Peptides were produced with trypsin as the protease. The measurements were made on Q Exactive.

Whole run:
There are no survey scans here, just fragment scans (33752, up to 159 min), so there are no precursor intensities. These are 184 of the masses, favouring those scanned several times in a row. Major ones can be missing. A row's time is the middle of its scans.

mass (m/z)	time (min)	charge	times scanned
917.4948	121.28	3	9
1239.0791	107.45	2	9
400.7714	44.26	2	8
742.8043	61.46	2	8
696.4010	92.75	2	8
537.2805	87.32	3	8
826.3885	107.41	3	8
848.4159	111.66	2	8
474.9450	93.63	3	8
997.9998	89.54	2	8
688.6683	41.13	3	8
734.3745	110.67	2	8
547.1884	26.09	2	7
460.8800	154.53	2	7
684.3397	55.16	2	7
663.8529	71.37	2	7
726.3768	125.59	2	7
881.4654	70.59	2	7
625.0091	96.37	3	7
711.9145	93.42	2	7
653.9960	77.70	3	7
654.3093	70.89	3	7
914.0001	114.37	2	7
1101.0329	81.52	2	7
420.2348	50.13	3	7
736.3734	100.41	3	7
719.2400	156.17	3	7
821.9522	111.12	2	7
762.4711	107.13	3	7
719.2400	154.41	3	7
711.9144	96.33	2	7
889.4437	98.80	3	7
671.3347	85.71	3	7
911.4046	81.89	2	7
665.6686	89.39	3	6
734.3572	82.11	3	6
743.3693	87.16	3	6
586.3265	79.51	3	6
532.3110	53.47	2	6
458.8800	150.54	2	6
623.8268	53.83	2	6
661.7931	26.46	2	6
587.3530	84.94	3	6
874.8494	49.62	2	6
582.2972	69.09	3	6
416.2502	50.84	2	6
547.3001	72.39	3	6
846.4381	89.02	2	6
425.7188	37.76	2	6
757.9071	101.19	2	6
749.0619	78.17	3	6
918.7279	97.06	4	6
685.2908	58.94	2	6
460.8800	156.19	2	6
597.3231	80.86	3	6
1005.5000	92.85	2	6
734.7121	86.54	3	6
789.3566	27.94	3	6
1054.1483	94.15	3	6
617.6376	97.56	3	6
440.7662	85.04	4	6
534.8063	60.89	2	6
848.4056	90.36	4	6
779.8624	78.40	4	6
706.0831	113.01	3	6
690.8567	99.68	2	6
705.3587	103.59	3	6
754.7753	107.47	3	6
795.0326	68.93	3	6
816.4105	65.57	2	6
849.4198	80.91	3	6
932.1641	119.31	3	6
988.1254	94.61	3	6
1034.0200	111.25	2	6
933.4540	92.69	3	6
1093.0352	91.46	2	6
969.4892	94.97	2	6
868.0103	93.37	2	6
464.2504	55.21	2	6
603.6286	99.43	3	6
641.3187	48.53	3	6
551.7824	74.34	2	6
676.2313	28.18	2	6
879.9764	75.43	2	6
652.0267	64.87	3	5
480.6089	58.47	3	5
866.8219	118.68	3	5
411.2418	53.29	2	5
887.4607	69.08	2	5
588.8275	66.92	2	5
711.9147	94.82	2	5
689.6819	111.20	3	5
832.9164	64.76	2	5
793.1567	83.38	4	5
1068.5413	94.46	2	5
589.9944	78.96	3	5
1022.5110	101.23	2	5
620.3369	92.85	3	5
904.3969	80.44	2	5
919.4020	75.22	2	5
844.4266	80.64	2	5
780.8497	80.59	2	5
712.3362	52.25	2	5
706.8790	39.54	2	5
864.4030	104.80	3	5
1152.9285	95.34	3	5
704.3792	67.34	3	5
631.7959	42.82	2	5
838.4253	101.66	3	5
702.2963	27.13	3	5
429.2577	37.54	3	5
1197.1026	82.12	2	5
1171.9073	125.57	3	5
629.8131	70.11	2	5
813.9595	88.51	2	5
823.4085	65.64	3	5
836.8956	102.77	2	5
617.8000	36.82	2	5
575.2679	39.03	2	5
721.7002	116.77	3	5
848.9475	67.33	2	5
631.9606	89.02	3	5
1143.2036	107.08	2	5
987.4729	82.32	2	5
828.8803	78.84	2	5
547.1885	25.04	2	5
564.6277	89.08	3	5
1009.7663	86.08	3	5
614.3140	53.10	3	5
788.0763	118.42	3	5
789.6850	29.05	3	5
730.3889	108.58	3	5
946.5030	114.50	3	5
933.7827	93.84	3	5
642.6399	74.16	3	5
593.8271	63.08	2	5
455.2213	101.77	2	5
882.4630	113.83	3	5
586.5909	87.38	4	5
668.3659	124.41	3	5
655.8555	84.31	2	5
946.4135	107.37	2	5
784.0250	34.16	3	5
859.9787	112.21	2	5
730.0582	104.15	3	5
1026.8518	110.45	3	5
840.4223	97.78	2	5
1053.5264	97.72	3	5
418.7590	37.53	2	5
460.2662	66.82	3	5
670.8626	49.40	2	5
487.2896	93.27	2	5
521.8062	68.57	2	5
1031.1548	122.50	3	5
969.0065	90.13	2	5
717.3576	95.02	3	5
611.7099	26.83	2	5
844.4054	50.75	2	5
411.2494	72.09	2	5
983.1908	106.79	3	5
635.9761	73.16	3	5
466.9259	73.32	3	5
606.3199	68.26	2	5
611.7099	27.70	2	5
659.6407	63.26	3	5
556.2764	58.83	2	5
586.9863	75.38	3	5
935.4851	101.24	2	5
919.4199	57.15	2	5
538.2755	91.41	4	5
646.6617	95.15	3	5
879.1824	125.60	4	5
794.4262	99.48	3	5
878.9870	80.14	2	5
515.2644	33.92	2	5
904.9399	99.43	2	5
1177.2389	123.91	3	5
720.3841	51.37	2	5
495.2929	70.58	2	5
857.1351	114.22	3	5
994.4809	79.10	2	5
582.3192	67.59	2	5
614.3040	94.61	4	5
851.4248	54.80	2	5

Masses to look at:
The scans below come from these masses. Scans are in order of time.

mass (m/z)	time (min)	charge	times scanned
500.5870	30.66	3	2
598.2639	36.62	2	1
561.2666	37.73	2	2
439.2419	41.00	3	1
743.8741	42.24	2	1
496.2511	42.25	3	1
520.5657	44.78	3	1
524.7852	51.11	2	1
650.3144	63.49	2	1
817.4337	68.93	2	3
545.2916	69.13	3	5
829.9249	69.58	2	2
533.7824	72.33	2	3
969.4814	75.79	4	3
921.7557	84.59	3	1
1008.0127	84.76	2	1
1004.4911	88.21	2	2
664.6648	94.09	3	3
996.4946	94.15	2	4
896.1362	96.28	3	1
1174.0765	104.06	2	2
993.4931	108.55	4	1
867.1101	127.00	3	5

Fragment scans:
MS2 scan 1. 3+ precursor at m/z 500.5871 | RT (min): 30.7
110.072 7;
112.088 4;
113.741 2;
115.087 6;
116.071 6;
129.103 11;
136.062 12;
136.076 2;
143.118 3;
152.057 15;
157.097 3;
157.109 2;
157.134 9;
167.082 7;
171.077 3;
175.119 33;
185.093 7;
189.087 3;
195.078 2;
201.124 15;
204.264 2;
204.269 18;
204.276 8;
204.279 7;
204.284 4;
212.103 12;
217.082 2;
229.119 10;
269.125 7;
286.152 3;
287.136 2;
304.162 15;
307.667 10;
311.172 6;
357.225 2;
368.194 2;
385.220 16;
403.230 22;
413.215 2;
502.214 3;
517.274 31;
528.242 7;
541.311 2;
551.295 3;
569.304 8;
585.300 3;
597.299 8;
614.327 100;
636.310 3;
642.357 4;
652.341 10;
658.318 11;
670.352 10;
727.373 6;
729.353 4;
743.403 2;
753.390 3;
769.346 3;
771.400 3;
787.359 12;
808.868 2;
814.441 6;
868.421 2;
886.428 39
Ions assigned:
mz,ion
112.088,imm(R-NH3)
157.097,internal PS-CO
157.109,y_1-H2O
167.082,internal PS-H2O
171.077,internal ST-H2O
175.119,y_1
185.093,internal PS
189.087,internal ST
201.124,a_2
212.103,internal PN
217.082,internal TD
229.119,b_2
286.152,y_2-H2O
287.136,y_2-NH3
304.162,y_2
307.667,y_5(2+)
311.172,internal PNV
357.225,a_3
368.194,b_3-NH3
385.220,b_3
403.230,y_3
502.214,internal PSTTD
517.274,y_4
541.311,a_5
551.295,b_5-H2O
569.304,b_5
597.299,y_5-NH3
614.327,y_5
642.357,a_6
652.341,b_6-H2O
670.352,b_6
729.353,y_6
743.403,a_7
753.390,b_7-H2O
771.400,b_7
868.421,b_8-H2O
886.428,b_8
ID: VERPSTTDPNVER (prob. 99%)

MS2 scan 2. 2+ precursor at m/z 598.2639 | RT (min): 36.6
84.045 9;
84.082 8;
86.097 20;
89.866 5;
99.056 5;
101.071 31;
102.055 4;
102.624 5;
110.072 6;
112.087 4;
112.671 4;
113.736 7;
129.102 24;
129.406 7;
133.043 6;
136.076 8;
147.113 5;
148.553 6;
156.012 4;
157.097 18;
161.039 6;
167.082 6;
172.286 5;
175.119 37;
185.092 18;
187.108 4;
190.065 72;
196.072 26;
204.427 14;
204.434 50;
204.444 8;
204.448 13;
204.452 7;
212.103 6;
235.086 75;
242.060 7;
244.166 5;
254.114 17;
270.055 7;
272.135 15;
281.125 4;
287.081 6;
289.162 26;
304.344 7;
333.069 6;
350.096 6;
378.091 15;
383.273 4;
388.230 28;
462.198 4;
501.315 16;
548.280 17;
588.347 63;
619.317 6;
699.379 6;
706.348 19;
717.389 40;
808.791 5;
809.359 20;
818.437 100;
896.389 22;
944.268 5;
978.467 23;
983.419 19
Ions assigned: no ion series assigned
ID: unassigned

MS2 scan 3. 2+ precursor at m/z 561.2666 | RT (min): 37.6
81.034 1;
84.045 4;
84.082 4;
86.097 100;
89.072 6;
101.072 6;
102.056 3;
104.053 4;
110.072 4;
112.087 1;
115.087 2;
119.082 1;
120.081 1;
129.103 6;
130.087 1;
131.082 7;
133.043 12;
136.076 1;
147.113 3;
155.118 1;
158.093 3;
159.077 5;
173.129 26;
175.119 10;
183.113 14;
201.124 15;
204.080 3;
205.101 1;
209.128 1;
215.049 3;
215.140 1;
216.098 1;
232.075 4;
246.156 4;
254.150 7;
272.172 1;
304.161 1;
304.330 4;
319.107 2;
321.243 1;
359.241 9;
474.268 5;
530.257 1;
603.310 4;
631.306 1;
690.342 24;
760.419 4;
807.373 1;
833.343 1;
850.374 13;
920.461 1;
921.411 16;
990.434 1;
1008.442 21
Ions assigned:
mz,ion
84.045,imm(E-H2O)
86.097,imm(L/I)
102.056,imm(E)
112.087,imm(R-NH3)
131.082,internal SA-CO
133.043,imm(C(cam))
158.093,y_1-NH3
159.077,internal SA
173.129,a_2
175.119,y_1
183.113,b_2-H2O
201.124,b_2
204.080,internal AC(+57.02)-CO
232.075,internal AC(+57.02)
246.156,y_2
254.150,b_3-H2O
319.107,internal SAC(+57.02)
359.241,y_3
474.268,y_4
603.310,y_5
690.342,y_6
833.343,y_7-NH3
850.374,y_7
921.411,y_8
990.434,y_9-H2O
1008.442,y_9
ID: ISAC(+57.02)SEDLAR (prob. 99%)

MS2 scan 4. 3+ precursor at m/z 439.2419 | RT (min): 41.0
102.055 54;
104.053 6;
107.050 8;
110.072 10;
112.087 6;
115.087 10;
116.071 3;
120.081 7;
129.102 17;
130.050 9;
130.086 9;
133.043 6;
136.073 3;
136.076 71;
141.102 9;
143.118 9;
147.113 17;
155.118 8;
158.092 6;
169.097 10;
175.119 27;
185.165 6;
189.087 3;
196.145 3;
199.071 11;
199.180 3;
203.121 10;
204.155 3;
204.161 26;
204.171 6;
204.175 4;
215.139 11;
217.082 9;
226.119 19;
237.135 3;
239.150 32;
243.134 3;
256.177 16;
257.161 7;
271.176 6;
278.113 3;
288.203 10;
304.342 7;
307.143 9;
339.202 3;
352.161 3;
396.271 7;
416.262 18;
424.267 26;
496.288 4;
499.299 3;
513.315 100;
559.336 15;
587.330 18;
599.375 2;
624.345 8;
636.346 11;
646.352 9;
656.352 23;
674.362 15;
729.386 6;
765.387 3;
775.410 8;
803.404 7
Ions assigned:
mz,ion
102.055,imm(E)
112.087,imm(R-NH3)
120.081,b_2-NH3(2+)
136.076,imm(Y)
141.102,internal PA-CO
158.092,y_1-NH3
169.097,internal PA
175.119,y_1
189.087,internal SE-CO
199.071,internal SE-H2O
217.082,internal SE
226.119,internal PQ
239.150,b_2-NH3
256.177,b_2
257.161,y_4(2+)
271.176,y_2-NH3
288.203,y_2
339.202,internal PQL
396.271,a_4
416.262,y_3
424.267,b_4
496.288,y_4-NH3
513.315,y_4
559.336,a_5
587.330,b_5
624.345,y_5-H2O
656.352,b_6-H2O
674.362,b_6
729.386,y_6
775.410,a_7
803.404,b_7
ID: VRPAYSEPQLR (prob. 99%)

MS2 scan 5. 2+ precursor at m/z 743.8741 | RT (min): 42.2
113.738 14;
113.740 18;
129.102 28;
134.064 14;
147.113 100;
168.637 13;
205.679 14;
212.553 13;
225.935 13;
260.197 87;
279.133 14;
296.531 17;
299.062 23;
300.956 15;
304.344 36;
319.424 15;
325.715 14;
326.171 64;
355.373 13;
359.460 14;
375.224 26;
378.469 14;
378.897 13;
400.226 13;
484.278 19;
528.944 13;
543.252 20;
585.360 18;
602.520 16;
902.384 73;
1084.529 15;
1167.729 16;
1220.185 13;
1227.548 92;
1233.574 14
Ions assigned:
mz,ion
129.102,y_1-H2O
147.113,y_1
260.197,y_2
326.171,internal PID
375.224,y_3
543.252,b_5
585.360,y_5
902.384,b_8
1227.548,b_11
1233.574,y_11
ID: RPSSDTEEPIDLK (prob. 99%)

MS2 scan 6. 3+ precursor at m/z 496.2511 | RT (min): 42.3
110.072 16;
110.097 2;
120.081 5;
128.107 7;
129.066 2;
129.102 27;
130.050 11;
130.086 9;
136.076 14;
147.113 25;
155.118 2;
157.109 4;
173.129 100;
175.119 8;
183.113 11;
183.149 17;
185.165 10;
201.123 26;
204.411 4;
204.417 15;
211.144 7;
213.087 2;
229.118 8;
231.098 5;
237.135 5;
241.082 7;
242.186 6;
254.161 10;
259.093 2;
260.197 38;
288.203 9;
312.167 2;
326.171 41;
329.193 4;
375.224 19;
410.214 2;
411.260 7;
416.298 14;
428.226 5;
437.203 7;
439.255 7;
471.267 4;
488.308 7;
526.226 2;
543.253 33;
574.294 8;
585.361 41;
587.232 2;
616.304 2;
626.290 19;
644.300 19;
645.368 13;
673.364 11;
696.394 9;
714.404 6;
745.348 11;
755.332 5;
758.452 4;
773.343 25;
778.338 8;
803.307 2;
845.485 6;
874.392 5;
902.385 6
The same neutral mass as scan 5, in a different charge state and at about the same time. Shared peaks include that scan's b_5, b_8, y_1, y_2, y_3 and y_5.
Ions assigned:
mz,ion
129.102,y_1-H2O
130.086,y_1-NH3
147.113,y_1
237.135,b_2-NH3
242.186,y_2-H2O
254.161,b_2
260.197,y_2
326.171,internal PID
375.224,y_3
410.214,b_4-H2O
428.226,b_4
439.255,internal PIDL
488.308,y_4
526.226,b_5-NH3
543.253,b_5
585.361,y_5
616.304,a_6
626.290,b_6-H2O
644.300,b_6
696.394,y_6-H2O
714.404,y_6
745.348,a_7
755.332,b_7-H2O
773.343,b_7
874.392,a_8
902.385,b_8
ID: RPSSDTEEPIDLK (prob. 99%)

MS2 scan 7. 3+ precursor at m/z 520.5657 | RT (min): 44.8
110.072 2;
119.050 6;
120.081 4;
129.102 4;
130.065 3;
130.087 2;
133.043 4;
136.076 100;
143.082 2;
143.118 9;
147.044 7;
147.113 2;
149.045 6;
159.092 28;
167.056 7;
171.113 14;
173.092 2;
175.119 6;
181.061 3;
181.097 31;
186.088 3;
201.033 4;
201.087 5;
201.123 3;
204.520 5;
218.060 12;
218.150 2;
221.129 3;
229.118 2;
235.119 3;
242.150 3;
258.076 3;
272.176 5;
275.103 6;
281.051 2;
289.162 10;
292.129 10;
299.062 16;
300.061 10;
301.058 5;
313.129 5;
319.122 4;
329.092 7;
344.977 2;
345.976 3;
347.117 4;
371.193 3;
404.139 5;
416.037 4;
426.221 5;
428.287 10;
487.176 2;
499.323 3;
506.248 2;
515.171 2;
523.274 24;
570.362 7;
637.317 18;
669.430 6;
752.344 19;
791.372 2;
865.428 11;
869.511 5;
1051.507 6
Ions assigned:
mz,ion
110.072,imm(H)
133.043,imm(C(cam))
136.076,imm(Y)
159.092,imm(W)
175.119,y_1
186.088,internal QG
201.123,internal ID-CO
218.060,internal GC(+57.02)
229.118,internal ID
235.119,internal PH
275.103,b_2-NH3
289.162,y_2
292.129,b_2
319.122,internal C(+57.02)W-CO
347.117,internal C(+57.02)W
404.139,internal GC(+57.02)W
426.221,y_3
506.248,y_4-NH3
523.274,y_4
637.317,y_5
752.344,y_6
865.428,y_7
1051.507,y_8
ID: YQGC(+57.02)WIDNPHNR (prob. 99%)
Probable second peptide in the scan: VAAEVAAPLAK [z=2] - y_1 147.113, b_2 171.113, y_2 218.150, b_3 242.150, b_4 371.193, y_4 428.287, y_5 499.323, y_6 570.362, y_7 669.430, y_9 869.511

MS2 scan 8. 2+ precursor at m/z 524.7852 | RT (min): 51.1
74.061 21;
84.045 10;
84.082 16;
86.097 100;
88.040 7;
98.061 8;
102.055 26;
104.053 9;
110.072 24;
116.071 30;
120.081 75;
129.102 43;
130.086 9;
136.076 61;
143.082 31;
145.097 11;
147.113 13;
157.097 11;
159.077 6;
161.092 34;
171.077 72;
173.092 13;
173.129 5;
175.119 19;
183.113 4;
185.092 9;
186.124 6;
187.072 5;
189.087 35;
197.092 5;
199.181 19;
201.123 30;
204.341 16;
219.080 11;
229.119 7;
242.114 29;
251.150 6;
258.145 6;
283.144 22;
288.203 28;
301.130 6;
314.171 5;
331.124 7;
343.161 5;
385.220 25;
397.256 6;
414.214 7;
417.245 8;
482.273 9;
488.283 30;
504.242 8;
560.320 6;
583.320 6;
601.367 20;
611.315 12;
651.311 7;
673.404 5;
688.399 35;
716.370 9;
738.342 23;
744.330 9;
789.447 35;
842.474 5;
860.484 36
Ions assigned:
mz,ion
74.061,imm(T)
84.045,imm(E-H2O)
86.097,imm(L/I)
102.055,imm(E)
145.097,internal TA-CO
161.092,a_2
171.077,b_2-H2O
173.092,internal TA
173.129,internal SL-CO
175.119,y_1
183.113,internal SL-H2O
189.087,b_2
201.123,internal SL
242.114,b_3-H2O
288.203,y_2
314.171,internal LAE
343.161,b_4-H2O
417.245,y_3
488.283,y_4
601.367,y_5
688.399,y_6
789.447,y_7
842.474,y_8-H2O
860.484,y_8
ID: STATSLAELR (prob. 99%)

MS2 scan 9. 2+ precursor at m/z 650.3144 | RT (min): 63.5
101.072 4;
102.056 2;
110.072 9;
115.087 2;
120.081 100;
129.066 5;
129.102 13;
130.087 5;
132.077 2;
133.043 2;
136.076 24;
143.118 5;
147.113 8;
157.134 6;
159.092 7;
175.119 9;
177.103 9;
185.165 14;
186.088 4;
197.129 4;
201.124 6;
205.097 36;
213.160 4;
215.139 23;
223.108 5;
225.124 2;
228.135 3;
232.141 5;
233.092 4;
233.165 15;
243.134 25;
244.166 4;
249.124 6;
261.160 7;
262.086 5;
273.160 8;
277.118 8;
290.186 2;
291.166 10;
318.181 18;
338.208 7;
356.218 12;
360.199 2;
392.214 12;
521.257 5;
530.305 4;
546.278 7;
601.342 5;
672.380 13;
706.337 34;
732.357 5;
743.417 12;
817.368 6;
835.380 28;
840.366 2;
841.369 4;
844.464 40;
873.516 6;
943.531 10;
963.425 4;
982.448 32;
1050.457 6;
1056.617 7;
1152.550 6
Ions assigned:
mz,ion
101.072,imm(Q)
102.056,imm(E)
120.081,imm(F)
129.102,y_1-H2O
130.087,y_1-NH3
147.113,y_1
177.103,a_2
186.088,internal GQ
205.097,b_2
233.165,internal LF-CO
249.124,internal FE-CO
261.160,internal LF
277.118,internal FE
290.186,a_3
291.166,y_3
318.181,b_3
392.214,y_4
521.257,y_5
706.337,y_7
817.368,y_8-H2O
835.380,y_8
982.448,y_9
1152.550,y_11
ID: FGLFEGQETGSK (prob. 99%)
Probable second peptide in the scan: EILVTAAAQGIGR [z=2] - y_1 175.119, y_2 232.141, b_2 243.134, b_3 356.218, y_5 530.305, y_6 601.342, y_7 672.380, y_8 743.417, y_9 844.464, y_10 943.531, y_11 1056.617

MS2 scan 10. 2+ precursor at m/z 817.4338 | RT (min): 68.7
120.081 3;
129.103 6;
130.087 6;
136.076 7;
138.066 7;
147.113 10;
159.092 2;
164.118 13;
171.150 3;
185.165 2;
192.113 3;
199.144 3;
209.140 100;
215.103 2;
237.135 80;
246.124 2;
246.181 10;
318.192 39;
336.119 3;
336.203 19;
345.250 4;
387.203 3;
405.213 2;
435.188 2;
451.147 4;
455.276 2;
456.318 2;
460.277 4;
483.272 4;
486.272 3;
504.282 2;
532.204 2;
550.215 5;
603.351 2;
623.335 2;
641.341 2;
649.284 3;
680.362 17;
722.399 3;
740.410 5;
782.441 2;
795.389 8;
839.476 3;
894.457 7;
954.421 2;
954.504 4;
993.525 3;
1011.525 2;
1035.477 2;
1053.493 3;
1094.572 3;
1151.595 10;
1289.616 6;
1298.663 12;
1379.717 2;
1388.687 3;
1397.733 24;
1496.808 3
Ions assigned:
mz,ion
120.081,imm(F)
129.103,y_1-H2O
130.087,y_1-NH3
136.076,imm(Y)
147.113,y_1
171.150,internal VV-CO
199.144,internal VV
209.140,a_2
215.103,internal DV
237.135,b_2
246.181,y_2
318.192,b_3-H2O
336.119,internal GYD
336.203,b_3
345.250,y_3
435.188,internal GYDV
455.276,a_4
460.277,y_4
483.272,b_4
623.335,y_5
680.362,y_6
954.504,b_9
993.525,b_10-H2O
1011.525,b_10
1094.572,y_10
1151.595,y_11
1289.616,b_12
1298.663,y_12
1379.717,y_13-H2O
1388.687,b_13
1397.733,y_13
1496.808,y_14
ID: HVVFGSVVEGYDVVK (prob. 99%)

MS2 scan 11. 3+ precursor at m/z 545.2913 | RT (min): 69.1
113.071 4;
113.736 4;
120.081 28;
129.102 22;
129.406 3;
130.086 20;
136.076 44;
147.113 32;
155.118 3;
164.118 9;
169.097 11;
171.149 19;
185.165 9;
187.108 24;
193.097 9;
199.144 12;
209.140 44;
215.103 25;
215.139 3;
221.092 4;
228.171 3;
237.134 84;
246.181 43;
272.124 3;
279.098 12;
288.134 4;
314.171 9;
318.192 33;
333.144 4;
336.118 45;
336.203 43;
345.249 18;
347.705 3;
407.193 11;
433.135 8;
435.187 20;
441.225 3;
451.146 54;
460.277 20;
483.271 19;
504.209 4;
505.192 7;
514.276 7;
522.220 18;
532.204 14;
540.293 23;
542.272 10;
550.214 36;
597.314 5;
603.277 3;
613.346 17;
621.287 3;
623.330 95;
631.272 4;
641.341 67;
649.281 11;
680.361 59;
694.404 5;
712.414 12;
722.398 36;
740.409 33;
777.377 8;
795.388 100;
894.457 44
The same neutral mass as scan 10, in a different charge state and at about the same time. The peaks in common include scan 10's b_2, b_3, b_4, y_1, y_2, y_3, y_4 and y_6.
Ions assigned:
mz,ion
120.081,imm(F)
129.102,y_1-H2O
130.086,y_1-NH3
136.076,imm(Y)
147.113,y_1
169.097,internal SV-H2O
171.149,internal VV-CO
187.108,internal SV
193.097,internal GY-CO
199.144,internal VV
209.140,a_2
215.103,internal DV
221.092,internal GY
228.171,y_2-H2O
237.134,b_2
246.181,y_2
279.098,internal YD
314.171,internal DVV
318.192,b_3-H2O
336.118,internal GYD
336.203,b_3
345.249,y_3
435.187,internal GYDV
460.277,y_4
483.271,b_4
540.293,b_5
680.361,y_6
ID: HVVFGSVVEGYDVVK (prob. 99%)

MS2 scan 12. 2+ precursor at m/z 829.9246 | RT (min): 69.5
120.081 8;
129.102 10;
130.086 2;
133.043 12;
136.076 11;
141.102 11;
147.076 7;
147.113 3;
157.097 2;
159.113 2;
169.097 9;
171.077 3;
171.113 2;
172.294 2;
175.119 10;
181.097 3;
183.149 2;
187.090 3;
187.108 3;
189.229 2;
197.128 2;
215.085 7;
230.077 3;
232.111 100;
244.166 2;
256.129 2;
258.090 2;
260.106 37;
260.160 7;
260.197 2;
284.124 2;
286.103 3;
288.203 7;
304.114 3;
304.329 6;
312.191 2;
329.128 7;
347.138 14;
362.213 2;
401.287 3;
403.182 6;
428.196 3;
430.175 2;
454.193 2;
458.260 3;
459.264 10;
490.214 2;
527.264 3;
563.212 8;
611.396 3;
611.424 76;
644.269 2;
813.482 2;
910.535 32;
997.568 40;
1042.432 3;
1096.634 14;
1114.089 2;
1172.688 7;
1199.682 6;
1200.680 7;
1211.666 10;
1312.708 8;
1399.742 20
Ions assigned:
mz,ion
133.043,a_1
159.113,internal VS-CO
169.097,internal VS-H2O
175.119,y_1
187.108,internal VS
232.111,a_2
260.106,b_2
286.103,internal STD-H2O
288.203,y_2
304.114,internal STD
329.128,b_3-H2O
347.138,b_3
401.287,y_3
403.182,internal VSTD
430.175,b_4-H2O
563.212,b_5
611.424,y_5
644.269,b_6-H2O
813.482,y_7
910.535,y_8
997.568,y_9
1096.634,y_10
1211.666,y_11
1312.708,y_12
1399.742,y_13
ID: C(+57.02)VSTDVSPSDPLILR (prob. 99%)

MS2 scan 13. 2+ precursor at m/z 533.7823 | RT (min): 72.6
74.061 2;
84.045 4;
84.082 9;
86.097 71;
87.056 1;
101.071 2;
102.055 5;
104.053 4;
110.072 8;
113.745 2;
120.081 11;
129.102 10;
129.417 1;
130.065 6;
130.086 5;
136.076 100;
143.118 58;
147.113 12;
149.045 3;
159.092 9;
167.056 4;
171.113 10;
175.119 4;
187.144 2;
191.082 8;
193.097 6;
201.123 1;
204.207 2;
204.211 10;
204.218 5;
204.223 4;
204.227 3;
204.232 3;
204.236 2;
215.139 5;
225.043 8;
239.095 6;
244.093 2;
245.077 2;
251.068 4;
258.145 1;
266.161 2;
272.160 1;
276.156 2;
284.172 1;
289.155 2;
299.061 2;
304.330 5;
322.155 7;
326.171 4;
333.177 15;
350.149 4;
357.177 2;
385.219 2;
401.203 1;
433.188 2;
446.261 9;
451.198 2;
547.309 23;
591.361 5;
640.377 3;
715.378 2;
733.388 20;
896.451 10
Ions assigned:
mz,ion
74.061,imm(T)
84.045,imm(E-H2O)
84.082,imm(K-NH3)
86.097,imm(L/I)
102.055,imm(E)
129.102,y_1-H2O
130.086,y_1-NH3
136.076,imm(Y)
143.118,a_2
147.113,y_1
159.092,imm(W)
171.113,b_2
187.144,internal TL-CO
215.139,internal TL
258.145,y_2-H2O
272.160,internal TLG
276.156,y_2
322.155,internal YW-CO
333.177,y_3
350.149,internal YW
401.203,internal TLGE
433.188,internal YWT-H2O
446.261,y_4
451.198,internal YWT
547.309,y_5
715.378,y_6-H2O
733.388,y_6
896.451,y_7
ID: GLYWTLGEK (prob. 99%)

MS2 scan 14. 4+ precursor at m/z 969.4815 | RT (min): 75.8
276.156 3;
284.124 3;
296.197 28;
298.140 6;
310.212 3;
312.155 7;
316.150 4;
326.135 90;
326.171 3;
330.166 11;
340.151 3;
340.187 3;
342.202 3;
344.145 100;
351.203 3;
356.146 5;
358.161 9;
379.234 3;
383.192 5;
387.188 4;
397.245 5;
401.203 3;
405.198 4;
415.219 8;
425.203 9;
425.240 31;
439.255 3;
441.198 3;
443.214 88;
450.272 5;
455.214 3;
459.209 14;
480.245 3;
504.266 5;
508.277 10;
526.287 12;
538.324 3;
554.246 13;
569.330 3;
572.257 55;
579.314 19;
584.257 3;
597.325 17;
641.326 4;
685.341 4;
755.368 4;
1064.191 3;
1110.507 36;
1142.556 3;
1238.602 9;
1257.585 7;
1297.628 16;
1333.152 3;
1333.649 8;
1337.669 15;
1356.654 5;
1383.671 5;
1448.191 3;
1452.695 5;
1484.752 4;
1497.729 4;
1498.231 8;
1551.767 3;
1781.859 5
Ions assigned:
mz,ion
276.156,y_2
296.197,internal PVV
298.140,internal APE
310.212,internal IPV
312.155,internal TEV-H2O
316.150,a_3
326.135,b_3-H2O
330.166,internal TEV
340.151,internal EVE-H2O
340.187,internal EIP
342.202,internal VEI
344.145,b_3
356.146,internal PEE
358.161,internal EVE
387.188,y_3-H2O
401.203,internal VETA
405.198,y_3
415.219,a_4
425.203,b_4-H2O
425.240,internal PVVE
439.255,internal VEIP
443.214,b_4
455.214,internal PEEV
459.209,internal TEVE
504.266,y_4
526.287,internal PVVET
554.246,b_5-H2O
572.257,b_5
584.257,internal PEEVE
597.325,internal PVVETA
641.326,y_5
685.341,b_6
755.368,y_6
1064.191,y_28(3+)
1110.507,y_9
1238.602,y_10
1297.628,y_22(2+)
1333.152,y_23(2+)
1333.649,y_23(2+)+i
1337.669,y_11
1383.671,y_24(2+)
1448.191,y_25(2+)
1452.695,y_12
1497.729,y_26(2+)
1498.231,y_26(2+)+i
1551.767,y_13
1781.859,y_15
ID: (+42.01)-ATEVEIPVVETAPEEVETKTEVDVKPEENHVEEK (prob. 99%)

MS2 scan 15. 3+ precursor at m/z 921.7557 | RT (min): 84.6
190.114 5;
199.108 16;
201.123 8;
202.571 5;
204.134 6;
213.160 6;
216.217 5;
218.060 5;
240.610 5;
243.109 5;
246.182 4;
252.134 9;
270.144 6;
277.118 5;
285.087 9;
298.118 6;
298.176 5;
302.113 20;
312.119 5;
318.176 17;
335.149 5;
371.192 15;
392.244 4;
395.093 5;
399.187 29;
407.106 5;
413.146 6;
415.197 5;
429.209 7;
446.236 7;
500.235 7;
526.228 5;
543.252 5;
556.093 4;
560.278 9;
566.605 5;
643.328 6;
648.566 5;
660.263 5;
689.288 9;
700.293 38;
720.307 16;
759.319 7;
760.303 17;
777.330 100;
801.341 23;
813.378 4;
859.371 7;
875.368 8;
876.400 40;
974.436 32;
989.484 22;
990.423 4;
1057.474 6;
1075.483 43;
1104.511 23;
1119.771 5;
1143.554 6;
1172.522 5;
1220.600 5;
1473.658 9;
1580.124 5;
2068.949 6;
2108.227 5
Ions assigned:
mz,ion
199.108,internal TP
201.123,internal VT
204.134,y_2
213.160,internal LV
218.060,internal GC(+57.02)
243.109,internal NQ
252.134,internal PTA-H2O
270.144,internal PTA
298.176,internal VTP
302.113,internal WD
318.176,y_3
371.192,internal TPTA
399.187,internal PTAE
415.197,internal WDL
429.209,y_4-NH3
446.236,y_4
543.252,y_5-NH3
560.278,y_5
689.288,b_6
700.293,internal PTAEWD
720.307,y_6
760.303,y_7-NH3
777.330,y_7
859.371,y_8-NH3
875.368,b_7
876.400,y_8
974.436,b_8
989.484,y_9
1057.474,b_9-H2O
1075.483,b_9
1104.511,y_10
1473.658,b_13
ID: KWDSGDWVTPTAEWDLVGC(+57.02)NQNGK (prob. 99%)

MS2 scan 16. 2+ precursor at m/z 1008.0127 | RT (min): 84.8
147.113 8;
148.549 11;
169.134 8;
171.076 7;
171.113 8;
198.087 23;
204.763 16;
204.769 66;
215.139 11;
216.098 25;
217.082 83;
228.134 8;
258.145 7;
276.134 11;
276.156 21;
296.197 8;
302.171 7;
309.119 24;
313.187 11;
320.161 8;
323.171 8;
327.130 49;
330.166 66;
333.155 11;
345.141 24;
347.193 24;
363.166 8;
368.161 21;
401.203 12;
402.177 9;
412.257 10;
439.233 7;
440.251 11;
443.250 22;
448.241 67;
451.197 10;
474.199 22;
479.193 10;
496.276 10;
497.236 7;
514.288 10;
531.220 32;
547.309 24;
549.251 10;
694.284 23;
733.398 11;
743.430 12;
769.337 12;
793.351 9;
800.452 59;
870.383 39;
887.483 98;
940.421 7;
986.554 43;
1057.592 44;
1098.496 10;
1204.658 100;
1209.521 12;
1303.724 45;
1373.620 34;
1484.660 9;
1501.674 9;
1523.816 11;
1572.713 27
Ions assigned:
mz,ion
147.113,y_1
171.113,internal AV
198.087,internal SQ-H2O
216.098,internal SQ
217.082,b_2
258.145,y_2-H2O
276.134,internal QF
276.156,y_2
296.197,internal PVV
320.161,internal GYV
327.130,b_3-H2O
330.166,y_3-NH3
333.155,internal QFG
345.141,b_3
347.193,y_3
363.166,internal SQF
368.161,internal FGY
401.203,internal VTAE
448.241,y_4
474.199,b_4-H2O
531.220,b_5-H2O
547.309,y_5
694.284,b_6-H2O
743.430,y_7
793.351,b_7-H2O
800.452,y_8
887.483,y_9
940.421,b_8-H2O
986.554,y_10
1057.592,y_11
1204.658,y_12
1303.724,y_13
1523.816,y_15
ID: ESQFGYVFAVSGPVVTAEK (prob. 99%)

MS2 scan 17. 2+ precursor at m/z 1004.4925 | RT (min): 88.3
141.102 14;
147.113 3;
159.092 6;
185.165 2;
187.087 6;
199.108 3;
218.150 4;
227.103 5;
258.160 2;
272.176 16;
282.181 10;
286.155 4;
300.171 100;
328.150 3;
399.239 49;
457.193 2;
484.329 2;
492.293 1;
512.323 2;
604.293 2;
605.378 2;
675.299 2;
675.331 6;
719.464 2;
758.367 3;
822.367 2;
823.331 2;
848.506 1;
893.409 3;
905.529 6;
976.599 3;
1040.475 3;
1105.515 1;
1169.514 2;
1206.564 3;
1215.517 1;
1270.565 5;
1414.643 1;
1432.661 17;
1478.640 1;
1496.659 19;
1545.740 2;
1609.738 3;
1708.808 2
Ions assigned:
mz,ion
147.113,y_1
159.092,imm(W)
199.108,internal PE-CO
218.150,y_2
227.103,internal PE
258.160,internal WV-CO
272.176,a_2
286.155,internal WV
300.171,b_2
328.150,internal PET
399.239,b_3
457.193,internal PETE
484.329,a_4
512.323,b_4
604.293,y_5
675.299,internal PETEFA
675.331,y_6
758.367,y_7-CH4SO
822.367,y_7
893.409,y_8
1040.475,y_9
1105.515,y_10-CH4SO
1169.514,y_10
1206.564,y_11-CH4SO
1270.565,y_11
1432.661,y_13-CH4SO
1478.640,y_13-H2O
1496.659,y_13
1545.740,y_14-CH4SO
1609.738,y_14
1708.808,y_15
ID: LWVLPETEFAM(+15.99)AQEEAK (prob. 99%)

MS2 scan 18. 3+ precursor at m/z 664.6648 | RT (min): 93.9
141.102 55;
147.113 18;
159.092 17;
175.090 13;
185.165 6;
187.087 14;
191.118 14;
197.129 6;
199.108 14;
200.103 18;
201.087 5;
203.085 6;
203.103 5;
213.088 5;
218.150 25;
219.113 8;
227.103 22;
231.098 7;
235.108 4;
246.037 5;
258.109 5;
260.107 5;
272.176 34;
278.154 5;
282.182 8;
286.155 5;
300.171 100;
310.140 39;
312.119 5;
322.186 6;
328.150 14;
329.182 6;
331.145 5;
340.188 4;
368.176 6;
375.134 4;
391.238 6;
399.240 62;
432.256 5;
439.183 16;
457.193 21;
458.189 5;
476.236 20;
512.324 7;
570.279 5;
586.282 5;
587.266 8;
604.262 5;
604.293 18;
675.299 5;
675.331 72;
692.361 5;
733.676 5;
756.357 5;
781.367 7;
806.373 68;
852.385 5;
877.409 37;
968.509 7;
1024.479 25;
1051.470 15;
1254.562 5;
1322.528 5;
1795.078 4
Relative to scan 17, this peptide measures about 16.00 Da lighter. Shared peaks include scan 17's b_2, b_3, b_4, y_1, y_2, y_5 and y_6. Shifted by that mass: scan 17's y_7 to 806.373, y_8 to 877.409, y_9 to 1024.479, y_11 to 1254.562.
Ions assigned:
mz,ion
147.113,y_1
159.092,imm(W)
175.090,internal AM-CO
191.118,internal FA-CO
199.108,internal PE-CO
200.103,internal AQ
201.087,internal EA
203.085,internal AM
203.103,internal ET-CO
213.088,internal ET-H2O
218.150,y_2
219.113,internal FA
227.103,internal PE
231.098,internal ET
258.109,internal QE
272.176,a_2
286.155,internal WV
300.171,b_2
310.140,internal PET-H2O
328.150,internal PET
329.182,y_3-H2O
331.145,internal MAQ
340.188,internal LPE
399.240,b_3
457.193,internal PETE
458.189,internal AQEE
476.236,y_4
512.324,b_4
586.282,y_5-H2O
587.266,y_5-NH3
604.262,internal PETEF
604.293,y_5
675.299,internal PETEFA
675.331,y_6
806.373,y_7
877.409,y_8
968.509,b_8
1024.479,y_9
1254.562,y_11
ID: LWVLPETEFAMAQEEAK (prob. 99%)

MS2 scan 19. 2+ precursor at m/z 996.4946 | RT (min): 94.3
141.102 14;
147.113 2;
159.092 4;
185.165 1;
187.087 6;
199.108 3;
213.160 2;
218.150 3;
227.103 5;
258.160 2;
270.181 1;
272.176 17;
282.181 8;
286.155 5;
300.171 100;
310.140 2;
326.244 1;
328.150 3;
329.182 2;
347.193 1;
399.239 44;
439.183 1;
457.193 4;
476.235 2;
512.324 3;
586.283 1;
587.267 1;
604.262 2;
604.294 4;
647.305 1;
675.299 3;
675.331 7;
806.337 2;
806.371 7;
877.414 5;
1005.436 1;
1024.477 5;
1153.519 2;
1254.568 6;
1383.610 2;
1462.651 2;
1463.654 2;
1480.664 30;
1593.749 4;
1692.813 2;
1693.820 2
The same neutral mass as scan 18, at another charge and at about the same time. Recurring here: that scan's y_2, y_4, y_5, y_6, y_7, y_8, y_9 and y_11.
Ions assigned:
mz,ion
147.113,y_1
159.092,imm(W)
185.165,internal VL-CO
199.108,internal PE-CO
213.160,internal VL
218.150,y_2
227.103,internal PE
258.160,internal WV-CO
272.176,a_2
286.155,internal WV
300.171,b_2
310.140,internal PET-H2O
328.150,internal PET
329.182,y_3-H2O
347.193,y_3
399.239,b_3
457.193,internal PETE
476.235,y_4
512.324,b_4
586.283,y_5-H2O
587.267,y_5-NH3
604.262,internal PETEF
604.294,y_5
675.299,internal PETEFA
675.331,y_6
806.371,y_7
877.414,y_8
1024.477,y_9
1153.519,y_10
1254.568,y_11
1383.610,y_12
1462.651,y_13-H2O
1463.654,y_13-H2O+i
1480.664,y_13
1593.749,y_14
1692.813,y_15
1693.820,y_15+i
ID: LWVLPETEFAMAQEEAK (prob. 99%)

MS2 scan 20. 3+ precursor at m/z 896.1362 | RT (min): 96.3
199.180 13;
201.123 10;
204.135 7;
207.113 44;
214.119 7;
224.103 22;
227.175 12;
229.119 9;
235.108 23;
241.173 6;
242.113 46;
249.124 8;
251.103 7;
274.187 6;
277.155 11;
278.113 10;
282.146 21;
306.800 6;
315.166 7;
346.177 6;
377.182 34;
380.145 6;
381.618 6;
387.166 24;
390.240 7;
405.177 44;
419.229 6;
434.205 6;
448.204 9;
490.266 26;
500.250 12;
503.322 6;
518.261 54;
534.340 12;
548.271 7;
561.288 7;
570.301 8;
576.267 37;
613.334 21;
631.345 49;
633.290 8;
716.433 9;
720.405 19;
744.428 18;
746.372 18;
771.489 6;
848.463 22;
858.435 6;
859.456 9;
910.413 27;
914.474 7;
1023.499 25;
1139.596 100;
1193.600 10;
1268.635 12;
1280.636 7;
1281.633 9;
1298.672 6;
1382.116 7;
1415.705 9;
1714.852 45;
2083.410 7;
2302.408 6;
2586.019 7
Ions assigned:
mz,ion
201.123,a_2
224.103,internal PGS-H2O
229.119,b_2
242.113,internal PGS
274.187,y_2
390.240,internal YLI
405.177,internal PGSY
503.322,internal YLII
518.261,internal PGSYL
534.340,y_4
570.301,y_10(2+)
576.267,internal PTTFE
631.345,internal PGSYLI
633.290,b_6
720.405,y_6
746.372,b_7
848.463,y_7
858.435,y_23(3+)
859.456,b_8
914.474,y_16(2+)
1139.596,y_10
1268.635,y_11
1415.705,y_12
1714.852,y_15
ID: LDPGSYLIIPTTFEPGHQGEFIVR (prob. 99%)

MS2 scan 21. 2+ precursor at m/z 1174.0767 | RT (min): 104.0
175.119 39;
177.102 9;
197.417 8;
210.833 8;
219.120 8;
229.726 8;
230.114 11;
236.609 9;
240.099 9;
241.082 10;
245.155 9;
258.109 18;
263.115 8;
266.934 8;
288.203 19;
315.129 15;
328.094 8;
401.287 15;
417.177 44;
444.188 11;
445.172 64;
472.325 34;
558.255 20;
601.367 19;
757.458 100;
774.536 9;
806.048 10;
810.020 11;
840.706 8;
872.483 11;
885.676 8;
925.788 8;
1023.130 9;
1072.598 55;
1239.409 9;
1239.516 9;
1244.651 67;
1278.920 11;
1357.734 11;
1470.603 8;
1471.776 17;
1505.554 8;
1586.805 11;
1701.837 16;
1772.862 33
Ions assigned:
mz,ion
175.119,y_1
230.114,a_2
240.099,b_2-H2O
241.082,b_2-NH3
258.109,b_2
288.203,y_2
315.129,b_3
401.287,y_3
444.188,b_4-H2O
445.172,b_4-NH3
472.325,y_4
558.255,b_5-NH3
601.367,y_5
757.458,y_7
872.483,y_8
1072.598,y_10
1244.651,y_12
1357.734,y_13
1471.776,y_14
1586.805,y_15
1701.837,y_16
1772.862,y_17
ID: QEGFLADDNLGDSLDGVEALIR (prob. 99%)

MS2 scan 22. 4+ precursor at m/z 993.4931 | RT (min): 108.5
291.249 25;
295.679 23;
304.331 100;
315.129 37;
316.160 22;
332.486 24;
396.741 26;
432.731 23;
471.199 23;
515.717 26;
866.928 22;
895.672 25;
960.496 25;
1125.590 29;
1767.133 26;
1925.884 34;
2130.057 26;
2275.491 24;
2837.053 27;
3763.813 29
Ions assigned: no ion series assigned
ID: no peptide assigned

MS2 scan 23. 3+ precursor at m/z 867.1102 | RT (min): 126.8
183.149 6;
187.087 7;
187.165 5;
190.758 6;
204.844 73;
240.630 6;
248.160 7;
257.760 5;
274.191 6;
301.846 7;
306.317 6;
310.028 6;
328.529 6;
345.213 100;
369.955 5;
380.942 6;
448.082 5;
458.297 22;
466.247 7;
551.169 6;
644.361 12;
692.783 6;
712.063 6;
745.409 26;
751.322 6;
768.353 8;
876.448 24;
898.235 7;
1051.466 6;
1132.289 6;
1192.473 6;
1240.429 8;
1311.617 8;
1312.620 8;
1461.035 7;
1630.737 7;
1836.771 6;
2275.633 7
Ions assigned:
mz,ion
248.160,y_2
345.213,y_3
458.297,y_4
644.361,y_6
745.409,y_7
751.322,b_8-NH3
768.353,b_8
876.448,y_8
1051.466,b_11
1311.617,b_13
1312.620,b_13+i
ID: ANGGEEPLPEGIFWLLMTGEIPTK (prob. 90%)

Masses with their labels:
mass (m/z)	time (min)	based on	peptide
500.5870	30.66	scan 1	VERPSTTDPNVER
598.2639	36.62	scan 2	not assigned
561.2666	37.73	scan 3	ISAC(+57.02)SEDLAR
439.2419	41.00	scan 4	VRPAYSEPQLR
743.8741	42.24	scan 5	RPSSDTEEPIDLK
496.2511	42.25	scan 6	RPSSDTEEPIDLK
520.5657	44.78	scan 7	YQGC(+57.02)WIDNPHNR
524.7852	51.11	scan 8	STATSLAELR
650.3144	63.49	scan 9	FGLFEGQETGSK
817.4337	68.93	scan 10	HVVFGSVVEGYDVVK
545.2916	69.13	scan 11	HVVFGSVVEGYDVVK
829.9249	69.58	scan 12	C(+57.02)VSTDVSPSDPLILR
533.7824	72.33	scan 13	GLYWTLGEK
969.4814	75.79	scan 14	(+42.01)-ATEVEIPVVETAPEEVETKTEVDVKPEENHVEEK
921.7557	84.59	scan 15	KWDSGDWVTPTAEWDLVGC(+57.02)NQNGK
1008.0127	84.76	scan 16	ESQFGYVFAVSGPVVTAEK
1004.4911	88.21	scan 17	LWVLPETEFAM(+15.99)AQEEAK
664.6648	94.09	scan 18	LWVLPETEFAMAQEEAK
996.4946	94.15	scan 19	LWVLPETEFAMAQEEAK
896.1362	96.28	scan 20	LDPGSYLIIPTTFEPGHQGEFIVR
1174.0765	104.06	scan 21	QEGFLADDNLGDSLDGVEALIR
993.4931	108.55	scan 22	not assigned
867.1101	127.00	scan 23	ANGGEEPLPEGIFWLLMTGEIPTK